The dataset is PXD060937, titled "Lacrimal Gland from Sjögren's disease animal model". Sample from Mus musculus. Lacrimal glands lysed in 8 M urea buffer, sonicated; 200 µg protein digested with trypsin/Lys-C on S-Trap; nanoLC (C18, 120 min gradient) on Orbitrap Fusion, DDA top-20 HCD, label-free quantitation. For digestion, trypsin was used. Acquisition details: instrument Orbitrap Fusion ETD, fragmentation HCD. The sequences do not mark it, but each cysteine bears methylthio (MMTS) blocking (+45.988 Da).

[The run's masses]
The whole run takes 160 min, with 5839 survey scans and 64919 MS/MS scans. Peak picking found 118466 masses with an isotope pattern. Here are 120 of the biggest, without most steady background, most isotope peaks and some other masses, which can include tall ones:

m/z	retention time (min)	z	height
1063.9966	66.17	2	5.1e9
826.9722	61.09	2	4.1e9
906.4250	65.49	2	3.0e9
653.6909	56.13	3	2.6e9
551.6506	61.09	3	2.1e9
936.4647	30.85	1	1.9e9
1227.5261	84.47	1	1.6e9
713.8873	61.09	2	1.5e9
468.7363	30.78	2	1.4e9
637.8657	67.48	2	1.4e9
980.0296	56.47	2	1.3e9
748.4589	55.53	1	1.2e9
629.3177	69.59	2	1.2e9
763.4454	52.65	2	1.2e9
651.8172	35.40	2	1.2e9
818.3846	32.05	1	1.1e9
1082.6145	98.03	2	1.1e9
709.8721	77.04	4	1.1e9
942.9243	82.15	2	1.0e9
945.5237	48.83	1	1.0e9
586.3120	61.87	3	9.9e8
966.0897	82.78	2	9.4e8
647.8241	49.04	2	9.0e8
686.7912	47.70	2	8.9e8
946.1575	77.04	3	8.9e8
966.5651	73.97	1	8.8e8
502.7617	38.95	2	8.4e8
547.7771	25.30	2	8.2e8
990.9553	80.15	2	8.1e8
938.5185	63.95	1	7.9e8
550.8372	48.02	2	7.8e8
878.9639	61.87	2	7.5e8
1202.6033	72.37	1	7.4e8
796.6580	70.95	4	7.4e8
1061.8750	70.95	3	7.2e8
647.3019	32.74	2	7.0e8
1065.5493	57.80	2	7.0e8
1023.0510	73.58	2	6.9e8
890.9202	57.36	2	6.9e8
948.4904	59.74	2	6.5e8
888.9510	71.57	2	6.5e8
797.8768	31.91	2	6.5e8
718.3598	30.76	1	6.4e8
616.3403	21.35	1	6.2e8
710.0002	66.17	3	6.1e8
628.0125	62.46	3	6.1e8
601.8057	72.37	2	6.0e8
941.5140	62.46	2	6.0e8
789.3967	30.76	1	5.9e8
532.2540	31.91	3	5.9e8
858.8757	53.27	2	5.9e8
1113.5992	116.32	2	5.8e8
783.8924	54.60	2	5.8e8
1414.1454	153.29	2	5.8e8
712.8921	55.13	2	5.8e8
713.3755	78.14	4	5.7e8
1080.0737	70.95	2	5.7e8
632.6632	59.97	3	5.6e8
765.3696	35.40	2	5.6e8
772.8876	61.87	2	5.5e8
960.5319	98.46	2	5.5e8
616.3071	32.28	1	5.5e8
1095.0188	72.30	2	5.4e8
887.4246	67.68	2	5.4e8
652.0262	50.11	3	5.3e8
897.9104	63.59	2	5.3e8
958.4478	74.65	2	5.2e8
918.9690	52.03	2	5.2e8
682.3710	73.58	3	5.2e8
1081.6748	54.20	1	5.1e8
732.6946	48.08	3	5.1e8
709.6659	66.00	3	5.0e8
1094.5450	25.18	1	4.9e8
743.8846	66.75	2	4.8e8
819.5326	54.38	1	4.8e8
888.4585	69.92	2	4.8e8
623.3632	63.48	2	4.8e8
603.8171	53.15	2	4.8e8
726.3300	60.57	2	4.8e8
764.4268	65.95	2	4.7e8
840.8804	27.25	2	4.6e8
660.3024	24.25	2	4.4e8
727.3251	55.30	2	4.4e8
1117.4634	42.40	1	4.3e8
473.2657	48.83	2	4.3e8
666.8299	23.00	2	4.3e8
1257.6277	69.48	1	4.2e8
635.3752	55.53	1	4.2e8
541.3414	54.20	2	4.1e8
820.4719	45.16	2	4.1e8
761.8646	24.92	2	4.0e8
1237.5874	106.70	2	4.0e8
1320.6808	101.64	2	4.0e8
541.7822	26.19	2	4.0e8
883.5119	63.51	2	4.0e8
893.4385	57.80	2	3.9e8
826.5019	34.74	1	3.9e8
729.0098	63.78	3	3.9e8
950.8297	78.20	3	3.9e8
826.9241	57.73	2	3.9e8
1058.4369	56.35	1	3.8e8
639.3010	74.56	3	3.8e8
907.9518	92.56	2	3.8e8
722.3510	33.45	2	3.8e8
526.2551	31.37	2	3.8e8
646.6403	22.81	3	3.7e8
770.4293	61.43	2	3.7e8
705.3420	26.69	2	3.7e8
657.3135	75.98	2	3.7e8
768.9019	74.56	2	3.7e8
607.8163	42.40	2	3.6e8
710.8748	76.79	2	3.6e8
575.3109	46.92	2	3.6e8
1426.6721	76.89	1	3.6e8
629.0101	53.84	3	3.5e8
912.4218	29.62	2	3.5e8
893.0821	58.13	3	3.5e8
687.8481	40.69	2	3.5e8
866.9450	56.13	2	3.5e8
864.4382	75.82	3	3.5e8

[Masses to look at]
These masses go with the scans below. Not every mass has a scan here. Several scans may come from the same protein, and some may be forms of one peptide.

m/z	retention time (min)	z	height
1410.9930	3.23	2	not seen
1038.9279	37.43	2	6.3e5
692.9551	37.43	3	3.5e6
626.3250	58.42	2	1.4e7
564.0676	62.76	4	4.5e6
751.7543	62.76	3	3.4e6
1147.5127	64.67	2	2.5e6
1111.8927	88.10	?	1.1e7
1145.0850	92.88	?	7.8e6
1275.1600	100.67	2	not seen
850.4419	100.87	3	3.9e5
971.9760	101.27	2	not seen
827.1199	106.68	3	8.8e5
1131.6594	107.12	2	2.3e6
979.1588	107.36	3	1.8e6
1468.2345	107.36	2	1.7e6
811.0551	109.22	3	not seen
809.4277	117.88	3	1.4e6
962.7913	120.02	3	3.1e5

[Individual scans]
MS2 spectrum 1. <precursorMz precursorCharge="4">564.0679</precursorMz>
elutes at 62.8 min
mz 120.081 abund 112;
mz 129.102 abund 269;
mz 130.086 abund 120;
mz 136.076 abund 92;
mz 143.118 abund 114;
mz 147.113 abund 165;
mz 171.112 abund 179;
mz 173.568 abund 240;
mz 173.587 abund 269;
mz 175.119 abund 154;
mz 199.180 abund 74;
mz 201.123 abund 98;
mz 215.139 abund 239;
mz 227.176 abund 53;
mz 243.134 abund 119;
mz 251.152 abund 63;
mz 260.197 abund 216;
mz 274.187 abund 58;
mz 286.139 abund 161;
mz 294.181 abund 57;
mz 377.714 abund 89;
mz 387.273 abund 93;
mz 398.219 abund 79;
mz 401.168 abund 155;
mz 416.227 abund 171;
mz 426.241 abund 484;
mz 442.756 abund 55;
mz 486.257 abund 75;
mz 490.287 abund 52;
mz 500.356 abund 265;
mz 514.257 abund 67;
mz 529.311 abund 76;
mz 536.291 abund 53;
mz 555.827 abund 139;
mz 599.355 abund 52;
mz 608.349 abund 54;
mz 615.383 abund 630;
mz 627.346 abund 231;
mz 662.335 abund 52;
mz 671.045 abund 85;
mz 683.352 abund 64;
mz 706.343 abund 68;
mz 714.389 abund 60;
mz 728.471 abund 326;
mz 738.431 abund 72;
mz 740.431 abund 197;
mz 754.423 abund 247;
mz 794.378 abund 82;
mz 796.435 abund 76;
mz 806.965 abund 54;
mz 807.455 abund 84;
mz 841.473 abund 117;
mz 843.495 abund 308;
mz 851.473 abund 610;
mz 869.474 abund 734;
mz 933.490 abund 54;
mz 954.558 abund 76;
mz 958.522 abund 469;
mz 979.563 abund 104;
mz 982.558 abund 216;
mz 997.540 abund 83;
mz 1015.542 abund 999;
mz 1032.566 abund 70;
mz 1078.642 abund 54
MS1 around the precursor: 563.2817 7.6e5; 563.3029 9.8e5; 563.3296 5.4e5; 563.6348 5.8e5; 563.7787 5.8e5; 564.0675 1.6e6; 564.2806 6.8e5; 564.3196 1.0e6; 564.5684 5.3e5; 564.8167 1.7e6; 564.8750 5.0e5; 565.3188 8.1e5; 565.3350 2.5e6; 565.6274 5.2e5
Suggested sequence: IEGLDIHFIHVKPPQLPSGR, very high
Assigned peaks: imm F 120.081 | y(1) 175.119 | a(2) 215.139 | b(2) 243.134 | int. GLD 286.139 | y(7)++ 377.714 | y(4)-H2O 398.219 | y(4) 416.227 | y(8)++ 426.241 | y(9)++ 490.287 | y(5) 529.311 | y(11)-H2O++ 599.355 | y(11)++ 608.349 | y(18)+++ 671.045 | y(13)++ 738.431 | y(7) 754.423 | y(14)++ 806.965 | y(8) 851.473 | y(9) 979.563 | y(18)-NH3++ 997.540 | y(10) 1078.642

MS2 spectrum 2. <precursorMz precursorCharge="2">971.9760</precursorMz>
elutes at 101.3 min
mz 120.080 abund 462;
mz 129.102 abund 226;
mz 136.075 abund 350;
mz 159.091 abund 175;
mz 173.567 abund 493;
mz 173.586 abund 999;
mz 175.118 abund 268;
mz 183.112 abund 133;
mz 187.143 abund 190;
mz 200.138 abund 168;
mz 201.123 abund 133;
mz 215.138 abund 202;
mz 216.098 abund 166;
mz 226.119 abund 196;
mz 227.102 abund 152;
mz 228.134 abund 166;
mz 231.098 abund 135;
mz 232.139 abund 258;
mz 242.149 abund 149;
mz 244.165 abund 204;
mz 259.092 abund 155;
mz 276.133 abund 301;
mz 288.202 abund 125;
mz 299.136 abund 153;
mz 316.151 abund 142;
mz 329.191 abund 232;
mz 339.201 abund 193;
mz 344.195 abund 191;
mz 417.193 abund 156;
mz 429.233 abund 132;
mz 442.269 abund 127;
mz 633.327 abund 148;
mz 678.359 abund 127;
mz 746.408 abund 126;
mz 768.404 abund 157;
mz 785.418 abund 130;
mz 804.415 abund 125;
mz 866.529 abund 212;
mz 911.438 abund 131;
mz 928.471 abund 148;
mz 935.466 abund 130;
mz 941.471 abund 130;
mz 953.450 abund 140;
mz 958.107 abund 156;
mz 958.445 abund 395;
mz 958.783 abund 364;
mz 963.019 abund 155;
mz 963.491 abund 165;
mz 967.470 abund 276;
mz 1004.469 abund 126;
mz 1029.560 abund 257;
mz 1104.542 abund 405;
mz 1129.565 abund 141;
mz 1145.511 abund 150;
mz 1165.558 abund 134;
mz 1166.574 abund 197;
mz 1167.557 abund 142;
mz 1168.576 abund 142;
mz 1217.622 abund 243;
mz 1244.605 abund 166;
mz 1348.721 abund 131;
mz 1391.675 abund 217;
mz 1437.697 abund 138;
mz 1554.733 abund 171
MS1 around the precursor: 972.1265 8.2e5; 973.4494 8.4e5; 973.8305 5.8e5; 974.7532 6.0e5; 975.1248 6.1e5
Suggested sequence: FQIYFDNCPLLTIPGR, very high
Assigned peaks: imm F 120.080 | imm Y 136.075 | y(1) 175.118 | y(2) 232.139 | b(2) 276.133 | y(3) 329.191 | y(11) 1244.605 | y(12) 1391.675 | y(13) 1554.733

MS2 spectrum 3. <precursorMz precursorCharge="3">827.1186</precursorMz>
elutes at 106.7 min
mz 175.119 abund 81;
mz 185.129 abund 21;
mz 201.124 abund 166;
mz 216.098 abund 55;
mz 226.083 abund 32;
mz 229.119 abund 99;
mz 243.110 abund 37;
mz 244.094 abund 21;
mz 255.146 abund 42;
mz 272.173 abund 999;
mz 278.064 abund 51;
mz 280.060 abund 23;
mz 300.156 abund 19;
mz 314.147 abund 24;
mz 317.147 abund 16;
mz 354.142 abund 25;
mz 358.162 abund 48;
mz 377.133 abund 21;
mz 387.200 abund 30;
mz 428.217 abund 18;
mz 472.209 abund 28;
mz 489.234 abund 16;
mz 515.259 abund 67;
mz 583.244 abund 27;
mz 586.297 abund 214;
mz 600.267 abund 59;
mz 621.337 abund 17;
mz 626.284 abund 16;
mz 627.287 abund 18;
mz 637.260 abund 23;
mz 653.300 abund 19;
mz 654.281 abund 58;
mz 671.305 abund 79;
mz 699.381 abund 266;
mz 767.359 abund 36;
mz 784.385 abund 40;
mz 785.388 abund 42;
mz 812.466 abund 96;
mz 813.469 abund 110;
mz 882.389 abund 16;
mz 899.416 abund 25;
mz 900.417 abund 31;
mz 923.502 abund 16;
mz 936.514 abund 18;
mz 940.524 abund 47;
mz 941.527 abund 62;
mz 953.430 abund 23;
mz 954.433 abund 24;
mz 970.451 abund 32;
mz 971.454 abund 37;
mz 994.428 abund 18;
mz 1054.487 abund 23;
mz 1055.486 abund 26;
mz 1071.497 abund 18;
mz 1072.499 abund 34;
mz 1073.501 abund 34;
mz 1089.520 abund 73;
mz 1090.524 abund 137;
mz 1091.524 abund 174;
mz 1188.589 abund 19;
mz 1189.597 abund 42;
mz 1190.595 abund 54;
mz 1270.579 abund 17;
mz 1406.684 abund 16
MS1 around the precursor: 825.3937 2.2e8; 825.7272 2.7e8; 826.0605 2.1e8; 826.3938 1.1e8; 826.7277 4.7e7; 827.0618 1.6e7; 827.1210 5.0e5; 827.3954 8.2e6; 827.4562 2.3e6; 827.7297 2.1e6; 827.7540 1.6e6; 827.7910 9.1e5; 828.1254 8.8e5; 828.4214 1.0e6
Suggested sequence: ETRQALIDMNTLFTLLKVDTR with an M+1 precursor, low
Assigned peaks: y(1) 175.119 | b(3) 387.200 | b(4) 515.259 | b(5) 586.297 | b(6) 699.381 | b(7) 812.466 | b(7) M+1 813.469

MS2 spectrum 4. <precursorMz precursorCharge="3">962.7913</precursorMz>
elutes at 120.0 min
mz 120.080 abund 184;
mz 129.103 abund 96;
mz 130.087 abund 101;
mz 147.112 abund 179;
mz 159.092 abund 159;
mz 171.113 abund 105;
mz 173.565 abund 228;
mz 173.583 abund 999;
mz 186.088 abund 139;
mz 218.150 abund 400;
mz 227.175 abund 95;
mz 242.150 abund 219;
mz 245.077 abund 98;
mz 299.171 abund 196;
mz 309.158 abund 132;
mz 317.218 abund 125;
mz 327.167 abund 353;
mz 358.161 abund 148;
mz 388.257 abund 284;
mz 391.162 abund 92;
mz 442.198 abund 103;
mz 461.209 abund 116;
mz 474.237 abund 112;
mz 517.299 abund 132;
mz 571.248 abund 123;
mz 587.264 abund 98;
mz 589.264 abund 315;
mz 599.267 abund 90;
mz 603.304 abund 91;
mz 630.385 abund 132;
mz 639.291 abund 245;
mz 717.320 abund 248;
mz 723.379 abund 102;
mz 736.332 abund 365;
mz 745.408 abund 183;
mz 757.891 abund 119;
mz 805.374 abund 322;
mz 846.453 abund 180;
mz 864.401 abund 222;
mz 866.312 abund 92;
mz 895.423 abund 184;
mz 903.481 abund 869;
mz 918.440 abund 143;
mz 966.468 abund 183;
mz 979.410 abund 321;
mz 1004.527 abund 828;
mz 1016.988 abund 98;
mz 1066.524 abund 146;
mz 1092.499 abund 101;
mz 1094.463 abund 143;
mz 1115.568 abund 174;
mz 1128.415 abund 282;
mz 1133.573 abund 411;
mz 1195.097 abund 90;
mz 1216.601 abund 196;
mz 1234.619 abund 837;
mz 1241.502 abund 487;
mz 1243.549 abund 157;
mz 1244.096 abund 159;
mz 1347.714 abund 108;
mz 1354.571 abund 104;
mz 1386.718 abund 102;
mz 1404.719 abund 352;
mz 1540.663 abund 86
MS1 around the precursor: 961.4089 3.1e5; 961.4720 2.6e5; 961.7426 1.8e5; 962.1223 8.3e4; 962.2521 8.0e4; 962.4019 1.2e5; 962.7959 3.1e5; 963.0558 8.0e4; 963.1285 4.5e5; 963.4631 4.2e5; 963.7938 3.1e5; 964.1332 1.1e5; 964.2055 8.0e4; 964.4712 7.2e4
Suggested sequence: FDPTQFQDCIIQGLTETGTDLEAVAK, very high
Assigned peaks: imm F 120.080 | y(1)-H2O 129.103 | y(1)-NH3 130.087 | y(1) 147.112 | int. GL 171.113 | int. QG 186.088 | y(2) 218.150 | int. II 227.175 | int. IQ 242.150 | int. IQG 299.171 | int. PTQ-H2O 309.158 | y(3) 317.218 | int. PTQ 327.167 | int. DLE 358.161 | y(4) 388.257 | int. FQD 391.162 | b(4) 461.209 | int. PTQF 474.237 | y(5) 517.299 | b(5)-H2O 571.248 | b(5) 589.264 | y(6) 630.385 | int. PTQFQD 717.320 | b(6) 736.332 | y(7) 745.408 | y(15)-H2O++ 757.891 | y(8) 846.453 | b(7) 864.401 | y(9) 903.481 | b(8) 979.410 | y(10) 1004.527 | y(11)-H2O 1115.568 | b(9) 1128.415 | y(11) 1133.573 | y(12)-H2O 1216.601 | y(12) 1234.619 | b(10) 1241.502 | y(13) 1347.714 | b(11) 1354.571 | y(14)-H2O 1386.718 | y(14) 1404.719

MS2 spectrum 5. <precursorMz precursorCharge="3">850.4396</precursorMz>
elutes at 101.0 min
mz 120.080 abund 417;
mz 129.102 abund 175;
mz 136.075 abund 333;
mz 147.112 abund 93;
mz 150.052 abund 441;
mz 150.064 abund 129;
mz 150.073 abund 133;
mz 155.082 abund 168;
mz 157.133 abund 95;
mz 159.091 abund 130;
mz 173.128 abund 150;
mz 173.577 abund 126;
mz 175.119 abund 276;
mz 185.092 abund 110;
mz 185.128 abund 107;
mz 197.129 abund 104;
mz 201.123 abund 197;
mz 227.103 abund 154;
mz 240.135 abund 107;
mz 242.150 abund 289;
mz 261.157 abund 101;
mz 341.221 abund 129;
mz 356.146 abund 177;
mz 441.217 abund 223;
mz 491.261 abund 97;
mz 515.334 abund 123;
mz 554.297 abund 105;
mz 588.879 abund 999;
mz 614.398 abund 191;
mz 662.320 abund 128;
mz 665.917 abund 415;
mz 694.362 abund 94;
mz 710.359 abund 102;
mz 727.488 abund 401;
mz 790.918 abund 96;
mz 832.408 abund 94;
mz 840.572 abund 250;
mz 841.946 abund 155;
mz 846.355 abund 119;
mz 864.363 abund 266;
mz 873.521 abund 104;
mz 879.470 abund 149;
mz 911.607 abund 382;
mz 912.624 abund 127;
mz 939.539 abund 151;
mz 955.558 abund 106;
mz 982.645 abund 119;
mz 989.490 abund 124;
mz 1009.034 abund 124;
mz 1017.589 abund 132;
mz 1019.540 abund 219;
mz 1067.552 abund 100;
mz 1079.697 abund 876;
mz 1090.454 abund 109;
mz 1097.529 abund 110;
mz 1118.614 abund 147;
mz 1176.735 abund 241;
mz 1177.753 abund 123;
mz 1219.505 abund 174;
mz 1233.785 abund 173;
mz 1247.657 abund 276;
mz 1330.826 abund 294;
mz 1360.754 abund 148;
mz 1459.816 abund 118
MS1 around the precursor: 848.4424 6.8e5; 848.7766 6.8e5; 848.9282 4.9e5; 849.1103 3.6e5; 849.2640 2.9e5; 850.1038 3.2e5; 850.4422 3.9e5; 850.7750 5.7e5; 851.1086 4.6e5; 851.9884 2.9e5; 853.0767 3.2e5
Suggested sequence: LAGTGLCSDPEEPGPPAAIIVNLLR, very high
Assigned peaks: int. PG 155.082 | a(2) 157.133 | y(1) 175.119 | b(2) 185.128 | int. PE 227.103 | int. PAA 240.135 | b(3) 242.150 | int. NLL 341.221 | int. PEE 356.146 | int. PGPPAA 491.261 | y(4) 515.334 | y(11)++ 588.879 | y(5) 614.398 | y(13)++ 665.917 | y(6) 727.488 | y(7) 840.572 | b(9)-H2O 846.355 | b(9) 864.363 | y(8) 911.607 | y(9) 982.645 | y(10) 1079.697 | b(11) 1090.454 | y(11) 1176.735 | b(12) 1219.505 | y(12) 1233.785 | y(13) 1330.826

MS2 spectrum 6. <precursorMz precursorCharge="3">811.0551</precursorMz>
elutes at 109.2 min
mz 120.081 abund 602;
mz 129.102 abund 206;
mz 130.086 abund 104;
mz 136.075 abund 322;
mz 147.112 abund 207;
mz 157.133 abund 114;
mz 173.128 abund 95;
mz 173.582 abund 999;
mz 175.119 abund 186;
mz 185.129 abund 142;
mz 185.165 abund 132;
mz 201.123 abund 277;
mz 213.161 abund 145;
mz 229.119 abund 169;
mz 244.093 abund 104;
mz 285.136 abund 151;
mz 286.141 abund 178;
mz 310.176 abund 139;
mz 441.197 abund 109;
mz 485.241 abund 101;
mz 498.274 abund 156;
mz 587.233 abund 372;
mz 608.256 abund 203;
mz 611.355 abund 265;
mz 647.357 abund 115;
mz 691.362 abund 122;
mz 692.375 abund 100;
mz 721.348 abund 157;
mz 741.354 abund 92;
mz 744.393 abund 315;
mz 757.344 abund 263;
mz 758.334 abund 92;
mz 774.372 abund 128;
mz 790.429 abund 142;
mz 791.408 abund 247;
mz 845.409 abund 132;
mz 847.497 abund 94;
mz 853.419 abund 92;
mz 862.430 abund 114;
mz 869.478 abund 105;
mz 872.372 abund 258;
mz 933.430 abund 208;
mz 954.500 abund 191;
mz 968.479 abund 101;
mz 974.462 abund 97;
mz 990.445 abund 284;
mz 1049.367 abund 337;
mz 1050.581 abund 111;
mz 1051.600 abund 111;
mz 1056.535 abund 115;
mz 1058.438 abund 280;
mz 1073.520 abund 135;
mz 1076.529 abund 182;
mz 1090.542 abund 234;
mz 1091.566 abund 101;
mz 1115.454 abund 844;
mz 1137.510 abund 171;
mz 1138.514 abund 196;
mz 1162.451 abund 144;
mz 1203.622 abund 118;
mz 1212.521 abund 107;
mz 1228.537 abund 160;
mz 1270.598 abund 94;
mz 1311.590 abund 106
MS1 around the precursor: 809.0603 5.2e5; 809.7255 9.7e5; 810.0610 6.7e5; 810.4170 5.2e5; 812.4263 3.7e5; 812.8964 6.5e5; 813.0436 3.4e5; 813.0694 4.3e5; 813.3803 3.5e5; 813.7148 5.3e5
Suggested sequence: IDTYLNAALDLLGGEDGLCQYK, very high
Assigned peaks: y(1)-H2O 129.102 | y(1)-NH3 130.086 | imm Y 136.075 | y(1) 147.112 | a(2) 201.123 | b(2) 229.119 | int. GGE 244.093 | int. DGL 286.141 | y(2) 310.176 | y(4) 587.233 | y(6) 757.344 | b(7)-NH3 774.372 | b(7) 791.408 | b(8)-NH3 845.409 | b(8) 862.430 | y(7) 872.372 | y(9) 1058.438 | b(10)-NH3 1073.520 | b(10) 1090.542 | y(10) 1115.454 | b(11) 1203.622 | y(11) 1228.537

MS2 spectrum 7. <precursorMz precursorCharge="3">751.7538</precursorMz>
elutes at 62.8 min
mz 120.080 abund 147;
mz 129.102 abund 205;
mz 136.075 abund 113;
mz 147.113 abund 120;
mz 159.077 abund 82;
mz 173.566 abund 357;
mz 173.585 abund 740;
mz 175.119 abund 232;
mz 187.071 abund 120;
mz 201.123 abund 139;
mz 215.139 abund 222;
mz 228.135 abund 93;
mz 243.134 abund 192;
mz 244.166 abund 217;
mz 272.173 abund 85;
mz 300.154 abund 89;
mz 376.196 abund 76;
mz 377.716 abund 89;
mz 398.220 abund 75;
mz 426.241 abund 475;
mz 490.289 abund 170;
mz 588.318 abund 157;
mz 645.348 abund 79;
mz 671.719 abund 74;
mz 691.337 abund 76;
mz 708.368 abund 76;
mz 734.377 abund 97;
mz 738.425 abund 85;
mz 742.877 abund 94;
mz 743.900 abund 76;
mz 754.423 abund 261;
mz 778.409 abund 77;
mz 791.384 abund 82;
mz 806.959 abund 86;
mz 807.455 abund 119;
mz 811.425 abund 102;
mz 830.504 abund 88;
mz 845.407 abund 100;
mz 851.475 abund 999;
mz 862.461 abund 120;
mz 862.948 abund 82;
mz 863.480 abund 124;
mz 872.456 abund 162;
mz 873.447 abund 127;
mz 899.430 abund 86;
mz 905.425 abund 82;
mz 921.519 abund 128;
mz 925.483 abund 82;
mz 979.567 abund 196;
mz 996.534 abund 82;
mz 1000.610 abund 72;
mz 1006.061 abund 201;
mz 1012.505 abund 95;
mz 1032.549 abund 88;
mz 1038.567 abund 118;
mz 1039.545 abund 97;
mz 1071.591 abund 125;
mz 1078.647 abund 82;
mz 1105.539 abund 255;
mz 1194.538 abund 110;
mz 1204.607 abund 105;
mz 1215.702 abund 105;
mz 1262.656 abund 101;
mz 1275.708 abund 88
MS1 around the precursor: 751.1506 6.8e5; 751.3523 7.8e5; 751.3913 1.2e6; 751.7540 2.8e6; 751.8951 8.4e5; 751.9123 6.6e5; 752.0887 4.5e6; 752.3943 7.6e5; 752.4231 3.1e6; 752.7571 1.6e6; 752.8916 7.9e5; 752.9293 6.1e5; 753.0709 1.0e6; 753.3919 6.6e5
The same neutral mass as scan 1, at another charge and at about the same time. Recurring here: that scan's y(7)++, y(8), y(8)++, y(9), y(9)++, y(10), y(13)++ and y(14)++.
Suggested sequence: IEGLDIHFIHVKPPQLPSGR, very high
Assigned peaks: imm F 120.080 | int. EG-CO 159.077 | y(1) 175.119 | int. EG 187.071 | a(2) 215.139 | b(2) 243.134 | b(3) 300.154 | y(7)++ 377.716 | y(4)-H2O 398.220 | y(8)++ 426.241 | y(9)++ 490.289 | b(10)++ 588.318 | y(13)++ 738.425 | y(7) 754.423 | b(7) 778.409 | y(14)++ 806.959 | y(14)++ M+1 807.455 | y(8) 851.475 | b(8) 925.483 | y(9) 979.567 | y(18)++ 1006.061 | b(9) 1038.567 | y(10) 1078.647 | y(11) 1215.702

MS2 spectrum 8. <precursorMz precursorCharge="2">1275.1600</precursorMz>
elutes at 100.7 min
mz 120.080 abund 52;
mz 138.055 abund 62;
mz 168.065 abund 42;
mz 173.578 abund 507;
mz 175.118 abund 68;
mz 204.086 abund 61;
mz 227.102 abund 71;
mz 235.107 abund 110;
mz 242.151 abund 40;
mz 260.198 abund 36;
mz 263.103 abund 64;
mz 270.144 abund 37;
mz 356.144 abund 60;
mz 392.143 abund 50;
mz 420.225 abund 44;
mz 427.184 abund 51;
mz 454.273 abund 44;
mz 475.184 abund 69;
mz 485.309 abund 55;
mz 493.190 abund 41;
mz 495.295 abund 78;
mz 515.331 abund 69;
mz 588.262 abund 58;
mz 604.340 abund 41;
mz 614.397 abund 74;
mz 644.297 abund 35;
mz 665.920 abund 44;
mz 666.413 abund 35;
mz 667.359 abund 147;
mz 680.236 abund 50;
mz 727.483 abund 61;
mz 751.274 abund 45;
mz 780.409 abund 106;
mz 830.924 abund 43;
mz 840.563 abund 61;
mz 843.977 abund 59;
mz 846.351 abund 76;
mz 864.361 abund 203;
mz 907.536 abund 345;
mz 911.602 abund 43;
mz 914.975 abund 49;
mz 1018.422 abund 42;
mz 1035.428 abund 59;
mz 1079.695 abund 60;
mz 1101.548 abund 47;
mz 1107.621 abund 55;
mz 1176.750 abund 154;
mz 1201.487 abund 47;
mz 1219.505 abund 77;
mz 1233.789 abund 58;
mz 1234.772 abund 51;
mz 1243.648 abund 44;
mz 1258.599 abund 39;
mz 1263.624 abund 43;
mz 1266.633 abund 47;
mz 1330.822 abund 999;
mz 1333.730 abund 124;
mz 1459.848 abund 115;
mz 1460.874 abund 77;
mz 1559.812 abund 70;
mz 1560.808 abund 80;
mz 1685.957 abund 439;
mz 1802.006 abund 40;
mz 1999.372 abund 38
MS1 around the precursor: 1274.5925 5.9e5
Same neutral mass as scan 5, at another charge and at about the same time. The peaks in common include scan 5's y(6), y(7), y(8), y(10), y(11), y(12), y(13) and y(13)++.
Suggested sequence: LAGTGLCSDPEEPGPPAAIIVNLLR, very high
Assigned peaks: y(1) 175.118 | int. PE 227.102 | b(3) 242.151 | int. PEE 356.144 | int. PGPPA 420.225 | b(6)-H2O 495.295 | y(4) 515.331 | y(5) 614.397 | b(7)-H2O 644.297 | y(13)++ 665.920 | y(6) 727.483 | y(7) 840.563 | b(9)-H2O 846.351 | b(9) 864.361 | y(8) 911.602 | y(10) 1079.695 | y(11) 1176.750 | b(12)-H2O 1201.487 | b(12) 1219.505 | y(12) 1233.789 | prec-NH3++ 1266.633 | y(13) 1330.822 | y(14) 1459.848 | y(16) 1685.957

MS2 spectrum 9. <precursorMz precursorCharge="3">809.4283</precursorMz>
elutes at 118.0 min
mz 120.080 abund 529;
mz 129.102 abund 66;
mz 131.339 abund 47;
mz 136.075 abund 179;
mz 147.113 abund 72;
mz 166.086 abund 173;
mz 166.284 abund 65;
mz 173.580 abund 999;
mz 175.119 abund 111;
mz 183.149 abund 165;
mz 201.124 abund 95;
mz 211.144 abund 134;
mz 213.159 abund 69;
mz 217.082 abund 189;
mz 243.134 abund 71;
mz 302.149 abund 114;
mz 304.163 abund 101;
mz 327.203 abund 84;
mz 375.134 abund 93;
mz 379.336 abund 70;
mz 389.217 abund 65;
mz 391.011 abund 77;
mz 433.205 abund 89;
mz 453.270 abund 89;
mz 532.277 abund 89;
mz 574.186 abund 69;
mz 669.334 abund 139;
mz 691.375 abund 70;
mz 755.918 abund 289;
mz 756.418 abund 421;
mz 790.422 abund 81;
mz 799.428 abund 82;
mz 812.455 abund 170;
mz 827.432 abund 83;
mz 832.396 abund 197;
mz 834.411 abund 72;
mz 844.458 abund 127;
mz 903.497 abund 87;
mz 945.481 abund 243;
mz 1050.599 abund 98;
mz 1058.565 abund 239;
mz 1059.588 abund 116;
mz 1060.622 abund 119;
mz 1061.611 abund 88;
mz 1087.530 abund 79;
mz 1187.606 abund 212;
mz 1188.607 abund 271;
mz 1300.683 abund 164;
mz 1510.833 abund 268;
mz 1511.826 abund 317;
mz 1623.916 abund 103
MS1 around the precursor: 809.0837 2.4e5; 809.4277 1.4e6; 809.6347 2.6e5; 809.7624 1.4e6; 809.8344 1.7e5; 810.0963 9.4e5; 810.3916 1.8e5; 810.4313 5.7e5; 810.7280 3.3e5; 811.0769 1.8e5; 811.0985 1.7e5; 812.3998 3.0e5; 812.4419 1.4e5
Suggested sequence: TDMENLVLPILEILYHVEER, very high
Assigned peaks: imm Y 136.075 | y(1) 175.119 | b(2) 217.082 | y(2) 304.163 | int. NLV 327.203 | int. MEN 375.134 | y(3) 433.205 | int. PILE 453.270 | y(4) 532.277 | b(5)-NH3 574.186 | y(5) 669.334 | y(12)++ 755.918 | y(12)++ M+1 756.418 | y(13)++ 812.455 | y(6) 832.396 | y(7) 945.481 | y(8) 1058.565 | y(9) 1187.606 | y(9) M+1 1188.607 | y(10) 1300.683 | y(12) 1510.833 | y(12) M+1 1511.826 | y(13) 1623.916

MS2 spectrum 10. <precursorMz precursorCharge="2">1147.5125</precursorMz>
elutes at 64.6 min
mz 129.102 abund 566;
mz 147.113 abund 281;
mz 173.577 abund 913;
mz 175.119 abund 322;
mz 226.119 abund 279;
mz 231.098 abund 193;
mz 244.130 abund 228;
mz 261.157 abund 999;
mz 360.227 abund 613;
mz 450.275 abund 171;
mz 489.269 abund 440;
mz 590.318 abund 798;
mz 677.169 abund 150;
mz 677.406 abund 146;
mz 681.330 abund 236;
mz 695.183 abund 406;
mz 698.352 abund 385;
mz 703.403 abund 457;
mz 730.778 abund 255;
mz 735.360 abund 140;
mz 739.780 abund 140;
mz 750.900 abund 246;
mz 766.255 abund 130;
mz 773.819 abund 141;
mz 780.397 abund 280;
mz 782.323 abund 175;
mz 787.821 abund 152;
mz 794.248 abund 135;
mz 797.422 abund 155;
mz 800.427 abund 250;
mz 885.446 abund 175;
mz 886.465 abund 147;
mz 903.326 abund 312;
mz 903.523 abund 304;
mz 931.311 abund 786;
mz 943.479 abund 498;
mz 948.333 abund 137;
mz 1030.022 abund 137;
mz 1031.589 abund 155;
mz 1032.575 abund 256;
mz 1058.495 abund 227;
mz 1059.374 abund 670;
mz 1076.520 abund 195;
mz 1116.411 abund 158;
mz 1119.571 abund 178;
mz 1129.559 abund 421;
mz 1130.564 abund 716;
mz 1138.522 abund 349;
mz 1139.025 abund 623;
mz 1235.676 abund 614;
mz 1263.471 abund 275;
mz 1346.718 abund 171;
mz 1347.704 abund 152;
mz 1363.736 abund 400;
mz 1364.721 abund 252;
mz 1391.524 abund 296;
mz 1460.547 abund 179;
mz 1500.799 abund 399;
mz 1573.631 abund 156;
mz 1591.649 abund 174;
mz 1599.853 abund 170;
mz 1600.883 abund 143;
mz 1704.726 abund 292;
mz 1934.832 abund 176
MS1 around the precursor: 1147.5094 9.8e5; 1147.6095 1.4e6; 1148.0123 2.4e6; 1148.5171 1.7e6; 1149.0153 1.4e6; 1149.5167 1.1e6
Suggested sequence: CSGN[Deamidated]GGGDVHQGFQSLLTEVNK, high
Assigned peaks: y(1)-H2O 129.102 | y(1) 147.113 | int. TE 231.098 | y(2)-NH3 244.130 | y(2) 261.157 | y(3) 360.227 | y(4) 489.269 | y(5) 590.318 | b(8)-H2O 677.169 | b(8) 695.183 | y(6) 703.403 | b(15)-H2O++ 730.778 | b(15)++ 739.780 | y(13)++ 750.900 | a(9) 766.255 | b(16)-NH3++ 787.821 | b(9) 794.248 | y(14)++ 800.427 | y(16)++ 886.465 | y(8) 903.523 | b(10) 931.311 | y(18)++ 943.479 | y(9) 1031.589 | b(11) 1059.374 | b(12) 1116.411 | prec-H2O++ 1138.522 | prec-NH3++ 1139.025 | y(11) 1235.676 | b(13) 1263.471 | y(12)-NH3 1346.718 | y(12) 1363.736 | b(14) 1391.524 | b(15)-H2O 1460.547 | y(13) 1500.799 | b(16)-H2O 1573.631 | b(16) 1591.649 | y(14) 1599.853 | b(17) 1704.726 | b(19) 1934.832

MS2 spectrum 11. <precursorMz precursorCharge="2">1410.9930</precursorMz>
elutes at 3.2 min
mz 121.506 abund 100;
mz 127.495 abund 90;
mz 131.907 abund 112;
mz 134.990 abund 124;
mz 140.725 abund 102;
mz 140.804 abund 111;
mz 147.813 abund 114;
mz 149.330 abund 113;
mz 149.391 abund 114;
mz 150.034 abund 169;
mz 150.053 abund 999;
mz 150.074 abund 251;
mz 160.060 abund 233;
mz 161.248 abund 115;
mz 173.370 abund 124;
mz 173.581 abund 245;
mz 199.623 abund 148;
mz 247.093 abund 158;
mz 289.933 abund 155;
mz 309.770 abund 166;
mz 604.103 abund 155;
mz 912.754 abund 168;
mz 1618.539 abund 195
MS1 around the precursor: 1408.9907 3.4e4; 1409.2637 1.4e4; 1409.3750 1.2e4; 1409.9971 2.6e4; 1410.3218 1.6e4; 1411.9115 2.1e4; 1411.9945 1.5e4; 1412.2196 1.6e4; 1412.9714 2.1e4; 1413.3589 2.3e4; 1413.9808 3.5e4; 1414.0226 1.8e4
Suggested sequence: none found

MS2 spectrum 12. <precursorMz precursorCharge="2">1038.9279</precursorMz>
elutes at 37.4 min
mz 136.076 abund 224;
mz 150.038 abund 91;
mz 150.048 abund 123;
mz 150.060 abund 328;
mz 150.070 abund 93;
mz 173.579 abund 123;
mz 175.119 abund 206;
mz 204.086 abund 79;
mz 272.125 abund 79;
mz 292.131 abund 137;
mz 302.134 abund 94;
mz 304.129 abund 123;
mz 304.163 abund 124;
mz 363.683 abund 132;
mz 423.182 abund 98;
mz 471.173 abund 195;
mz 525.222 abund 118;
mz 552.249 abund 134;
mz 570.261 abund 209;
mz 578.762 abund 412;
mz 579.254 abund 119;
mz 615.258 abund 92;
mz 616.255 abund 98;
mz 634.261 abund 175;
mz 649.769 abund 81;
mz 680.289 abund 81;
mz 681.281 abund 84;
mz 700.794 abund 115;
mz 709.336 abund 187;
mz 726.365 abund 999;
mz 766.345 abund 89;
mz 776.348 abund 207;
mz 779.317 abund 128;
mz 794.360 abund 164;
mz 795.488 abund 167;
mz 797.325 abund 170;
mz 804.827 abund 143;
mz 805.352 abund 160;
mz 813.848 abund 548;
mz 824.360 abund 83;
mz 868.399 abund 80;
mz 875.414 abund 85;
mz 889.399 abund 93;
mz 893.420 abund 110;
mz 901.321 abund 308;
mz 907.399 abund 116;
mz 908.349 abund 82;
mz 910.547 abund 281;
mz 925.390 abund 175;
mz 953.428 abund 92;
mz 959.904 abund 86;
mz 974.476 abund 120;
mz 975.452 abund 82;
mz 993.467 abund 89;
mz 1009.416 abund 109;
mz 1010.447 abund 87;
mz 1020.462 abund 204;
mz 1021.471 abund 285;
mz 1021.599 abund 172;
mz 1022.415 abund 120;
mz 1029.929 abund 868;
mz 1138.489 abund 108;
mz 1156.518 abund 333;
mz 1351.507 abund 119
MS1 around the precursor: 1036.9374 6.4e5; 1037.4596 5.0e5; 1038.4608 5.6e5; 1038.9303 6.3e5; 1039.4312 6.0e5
Suggested sequence: GTYEPEEDWEDHREER, high
Assigned peaks: imm Y 136.076 | y(1) 175.119 | b(3)-H2O 304.129 | y(2) 304.163 | int. PEED 471.173 | y(8)++ 578.762 | y(10)++ 700.794 | y(5)-NH3 709.336 | y(5) 726.365 | y(12)-H2O++ 804.827 | y(12)++ 813.848 | y(6)-NH3 824.360 | y(14)++ 959.904 | prec-H2O++ 1029.929 | y(8)-H2O 1138.489 | y(8) 1156.518 | b(11) 1351.507

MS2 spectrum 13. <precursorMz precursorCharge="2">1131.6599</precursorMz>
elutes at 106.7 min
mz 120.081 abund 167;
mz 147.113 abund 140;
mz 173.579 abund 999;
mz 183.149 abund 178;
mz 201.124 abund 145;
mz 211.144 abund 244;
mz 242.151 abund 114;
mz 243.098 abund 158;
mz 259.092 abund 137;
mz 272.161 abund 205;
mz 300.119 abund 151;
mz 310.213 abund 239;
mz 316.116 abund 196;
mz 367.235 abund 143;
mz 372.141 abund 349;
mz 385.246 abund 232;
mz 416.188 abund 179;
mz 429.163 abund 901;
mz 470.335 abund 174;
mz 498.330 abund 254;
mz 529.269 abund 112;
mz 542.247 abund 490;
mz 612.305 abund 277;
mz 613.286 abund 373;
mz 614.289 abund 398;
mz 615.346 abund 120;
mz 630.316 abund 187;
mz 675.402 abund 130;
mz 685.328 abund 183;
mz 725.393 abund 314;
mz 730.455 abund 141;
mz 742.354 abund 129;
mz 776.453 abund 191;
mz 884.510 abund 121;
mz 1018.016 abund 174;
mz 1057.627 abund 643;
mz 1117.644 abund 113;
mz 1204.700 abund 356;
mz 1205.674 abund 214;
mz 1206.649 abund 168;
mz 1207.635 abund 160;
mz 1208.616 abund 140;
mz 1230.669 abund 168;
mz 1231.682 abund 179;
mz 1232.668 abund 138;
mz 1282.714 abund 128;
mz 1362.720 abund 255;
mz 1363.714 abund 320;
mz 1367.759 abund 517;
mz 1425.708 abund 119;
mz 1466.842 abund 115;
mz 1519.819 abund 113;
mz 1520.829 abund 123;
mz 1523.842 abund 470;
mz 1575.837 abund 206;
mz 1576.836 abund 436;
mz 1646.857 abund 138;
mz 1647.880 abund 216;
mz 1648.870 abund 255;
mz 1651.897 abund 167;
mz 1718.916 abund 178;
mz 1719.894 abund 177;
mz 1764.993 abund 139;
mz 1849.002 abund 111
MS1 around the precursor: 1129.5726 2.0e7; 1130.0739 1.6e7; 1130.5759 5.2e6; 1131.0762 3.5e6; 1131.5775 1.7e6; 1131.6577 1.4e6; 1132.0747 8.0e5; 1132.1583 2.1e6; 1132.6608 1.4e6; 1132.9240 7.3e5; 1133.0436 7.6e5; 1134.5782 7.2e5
Suggested sequence: ILTGLLQGVYFPALTSLLSQK, very high
Assigned peaks: imm F 120.081 | y(1) 147.113 | int. LTG 272.161 | b(3)-H2O 310.213 | b(4)-H2O 367.235 | b(4) 385.246 | a(5) 470.335 | b(5) 498.330 | y(6) 675.402 | y(13)-NH3++ 725.393 | y(7) 776.453 | y(10) 1057.627 | y(11) 1204.700 | b(11) 1205.674 | y(12) 1367.759 | y(13) 1466.842 | y(14) 1523.842 | y(15) 1651.897 | y(16) 1764.993

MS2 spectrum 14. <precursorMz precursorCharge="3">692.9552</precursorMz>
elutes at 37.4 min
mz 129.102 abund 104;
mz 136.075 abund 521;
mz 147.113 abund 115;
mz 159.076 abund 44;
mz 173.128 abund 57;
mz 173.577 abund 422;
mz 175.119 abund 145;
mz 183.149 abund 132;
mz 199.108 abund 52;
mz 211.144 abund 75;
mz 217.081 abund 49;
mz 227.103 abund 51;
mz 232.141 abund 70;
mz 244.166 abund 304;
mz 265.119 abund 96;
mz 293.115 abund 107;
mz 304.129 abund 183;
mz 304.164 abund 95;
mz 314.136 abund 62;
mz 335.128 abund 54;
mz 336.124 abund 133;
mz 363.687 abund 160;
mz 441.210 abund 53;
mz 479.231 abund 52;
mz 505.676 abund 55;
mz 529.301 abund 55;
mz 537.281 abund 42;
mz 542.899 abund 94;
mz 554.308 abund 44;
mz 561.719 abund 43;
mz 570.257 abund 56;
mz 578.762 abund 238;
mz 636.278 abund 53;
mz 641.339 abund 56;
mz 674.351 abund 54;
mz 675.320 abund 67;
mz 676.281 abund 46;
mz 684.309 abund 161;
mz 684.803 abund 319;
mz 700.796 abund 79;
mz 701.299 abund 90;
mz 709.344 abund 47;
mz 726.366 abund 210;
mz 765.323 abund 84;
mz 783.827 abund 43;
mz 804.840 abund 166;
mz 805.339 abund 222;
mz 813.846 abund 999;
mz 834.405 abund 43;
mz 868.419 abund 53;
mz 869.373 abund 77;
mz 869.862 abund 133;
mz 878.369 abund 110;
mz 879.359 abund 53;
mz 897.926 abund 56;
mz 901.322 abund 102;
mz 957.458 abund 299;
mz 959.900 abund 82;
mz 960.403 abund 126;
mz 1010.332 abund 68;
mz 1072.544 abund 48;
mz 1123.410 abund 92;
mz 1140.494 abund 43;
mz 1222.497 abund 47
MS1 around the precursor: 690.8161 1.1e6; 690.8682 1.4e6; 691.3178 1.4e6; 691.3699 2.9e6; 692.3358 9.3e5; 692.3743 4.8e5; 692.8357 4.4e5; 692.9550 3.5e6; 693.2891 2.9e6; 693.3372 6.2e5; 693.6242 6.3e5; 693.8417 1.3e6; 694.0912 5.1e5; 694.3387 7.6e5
Same neutral mass as scan 12, at another charge and at about the same time. The peaks in common include that scan's y(1), y(2), y(5), y(8)++, y(10)++, y(12)++ and y(14)++.
Suggested sequence: GTYEPEEDWEDHREER, very high
Assigned peaks: imm Y 136.075 | b(2) 159.076 | y(1) 175.119 | int. EP-CO 199.108 | int. EP 227.103 | int. TY 265.119 | int. YE 293.115 | b(3)-H2O 304.129 | y(2) 304.164 | y(5)++ 363.687 | y(8)-NH3++ 570.257 | y(8)++ 578.762 | y(9)++ 636.278 | y(10)++ 700.796 | y(10)++ M+1 701.299 | y(5)-NH3 709.344 | y(5) 726.366 | y(11)++ 765.323 | y(12)-H2O++ 804.840 | y(12)-NH3++ 805.339 | y(12)++ 813.846 | y(13)-H2O++ 869.373 | y(13)-NH3++ 869.862 | y(13)++ 878.369 | y(14)++ 959.900 | y(14)++ M+1 960.403

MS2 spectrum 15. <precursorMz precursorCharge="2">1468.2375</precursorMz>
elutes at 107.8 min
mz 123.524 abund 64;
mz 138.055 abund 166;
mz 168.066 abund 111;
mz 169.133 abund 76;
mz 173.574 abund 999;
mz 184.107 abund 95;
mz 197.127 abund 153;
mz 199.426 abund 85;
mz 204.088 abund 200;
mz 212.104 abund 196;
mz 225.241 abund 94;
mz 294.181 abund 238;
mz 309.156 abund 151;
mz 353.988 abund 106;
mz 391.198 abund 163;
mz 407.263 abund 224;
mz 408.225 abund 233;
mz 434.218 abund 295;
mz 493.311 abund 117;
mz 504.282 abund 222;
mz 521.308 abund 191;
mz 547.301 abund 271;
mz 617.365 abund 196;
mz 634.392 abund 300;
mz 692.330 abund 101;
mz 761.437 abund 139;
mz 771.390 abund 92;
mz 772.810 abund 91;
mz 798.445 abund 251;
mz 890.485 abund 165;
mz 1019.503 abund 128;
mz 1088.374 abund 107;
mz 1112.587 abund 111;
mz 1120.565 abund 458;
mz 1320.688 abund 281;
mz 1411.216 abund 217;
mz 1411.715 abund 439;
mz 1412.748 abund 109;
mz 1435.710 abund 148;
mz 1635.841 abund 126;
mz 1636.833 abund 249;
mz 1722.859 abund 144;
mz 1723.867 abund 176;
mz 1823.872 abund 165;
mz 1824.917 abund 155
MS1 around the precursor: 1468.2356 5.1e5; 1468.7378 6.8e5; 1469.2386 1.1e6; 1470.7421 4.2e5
Suggested sequence: NPPVILYDEATSSLDSITEETILGAMR, very high
Assigned peaks: int. PV-CO 169.133 | a(2) 184.107 | int. PV 197.127 | b(2) 212.104 | int. PPV 294.181 | b(3) 309.156 | b(4)-NH3 391.198 | int. PPVI 407.263 | b(4) 408.225 | y(4) 434.218 | a(5) 493.311 | b(5)-NH3 504.282 | b(5) 521.308 | y(5) 547.301 | b(6)-NH3 617.365 | b(6) 634.392 | y(7) 761.437 | y(8) 890.485 | y(10) 1120.565 | y(12) 1320.688 | y(26)++ 1411.216 | y(26)++ M+1 1411.715 | y(13) 1435.710 | y(15) 1635.841 | y(16) 1722.859 | y(16) M+1 1723.867

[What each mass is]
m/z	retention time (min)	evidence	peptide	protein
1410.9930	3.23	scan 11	unknown	-
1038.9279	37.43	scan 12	GTYEPEEDWEDHREER	Aqp5
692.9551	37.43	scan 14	GTYEPEEDWEDHREER	Aqp5
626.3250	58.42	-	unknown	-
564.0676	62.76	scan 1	IEGLDIHFIHVKPPQLPSGR	Ephx1
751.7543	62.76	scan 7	IEGLDIHFIHVKPPQLPSGR	Ephx1
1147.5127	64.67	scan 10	CSGN[Deamidated]GGGDVHQGFQSLLTEVNK	Serpinb6
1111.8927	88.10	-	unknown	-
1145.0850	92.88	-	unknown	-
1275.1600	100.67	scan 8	LAGTGLCSDPEEPGPPAAIIVNLLR	Nlrx1
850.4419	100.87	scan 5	LAGTGLCSDPEEPGPPAAIIVNLLR	Nlrx1
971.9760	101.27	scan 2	FQIYFDNCPLLTIPGR	Dhx15
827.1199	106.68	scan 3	ETRQALIDMNTLFTLLKVDTR with an M+1 precursor (uncertain)	Abcb7, if the peptide is right
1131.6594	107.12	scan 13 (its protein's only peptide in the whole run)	ILTGLLQGVYFPALTSLLSQK	Slc17a9 (rests on one peptide)
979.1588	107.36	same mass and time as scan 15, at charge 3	NPPVILYDEATSSLDSITEETILGAMR	Abcb7
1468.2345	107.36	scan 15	NPPVILYDEATSSLDSITEETILGAMR	Abcb7
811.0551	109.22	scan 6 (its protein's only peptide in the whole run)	IDTYLNAALDLLGGEDGLCQYK	Pla2g12a (rests on one peptide)
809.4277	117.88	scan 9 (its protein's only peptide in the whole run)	TDMENLVLPILEILYHVEER	Dym (rests on one peptide)
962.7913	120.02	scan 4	FDPTQFQDCIIQGLTETGTDLEAVAK	Bzw1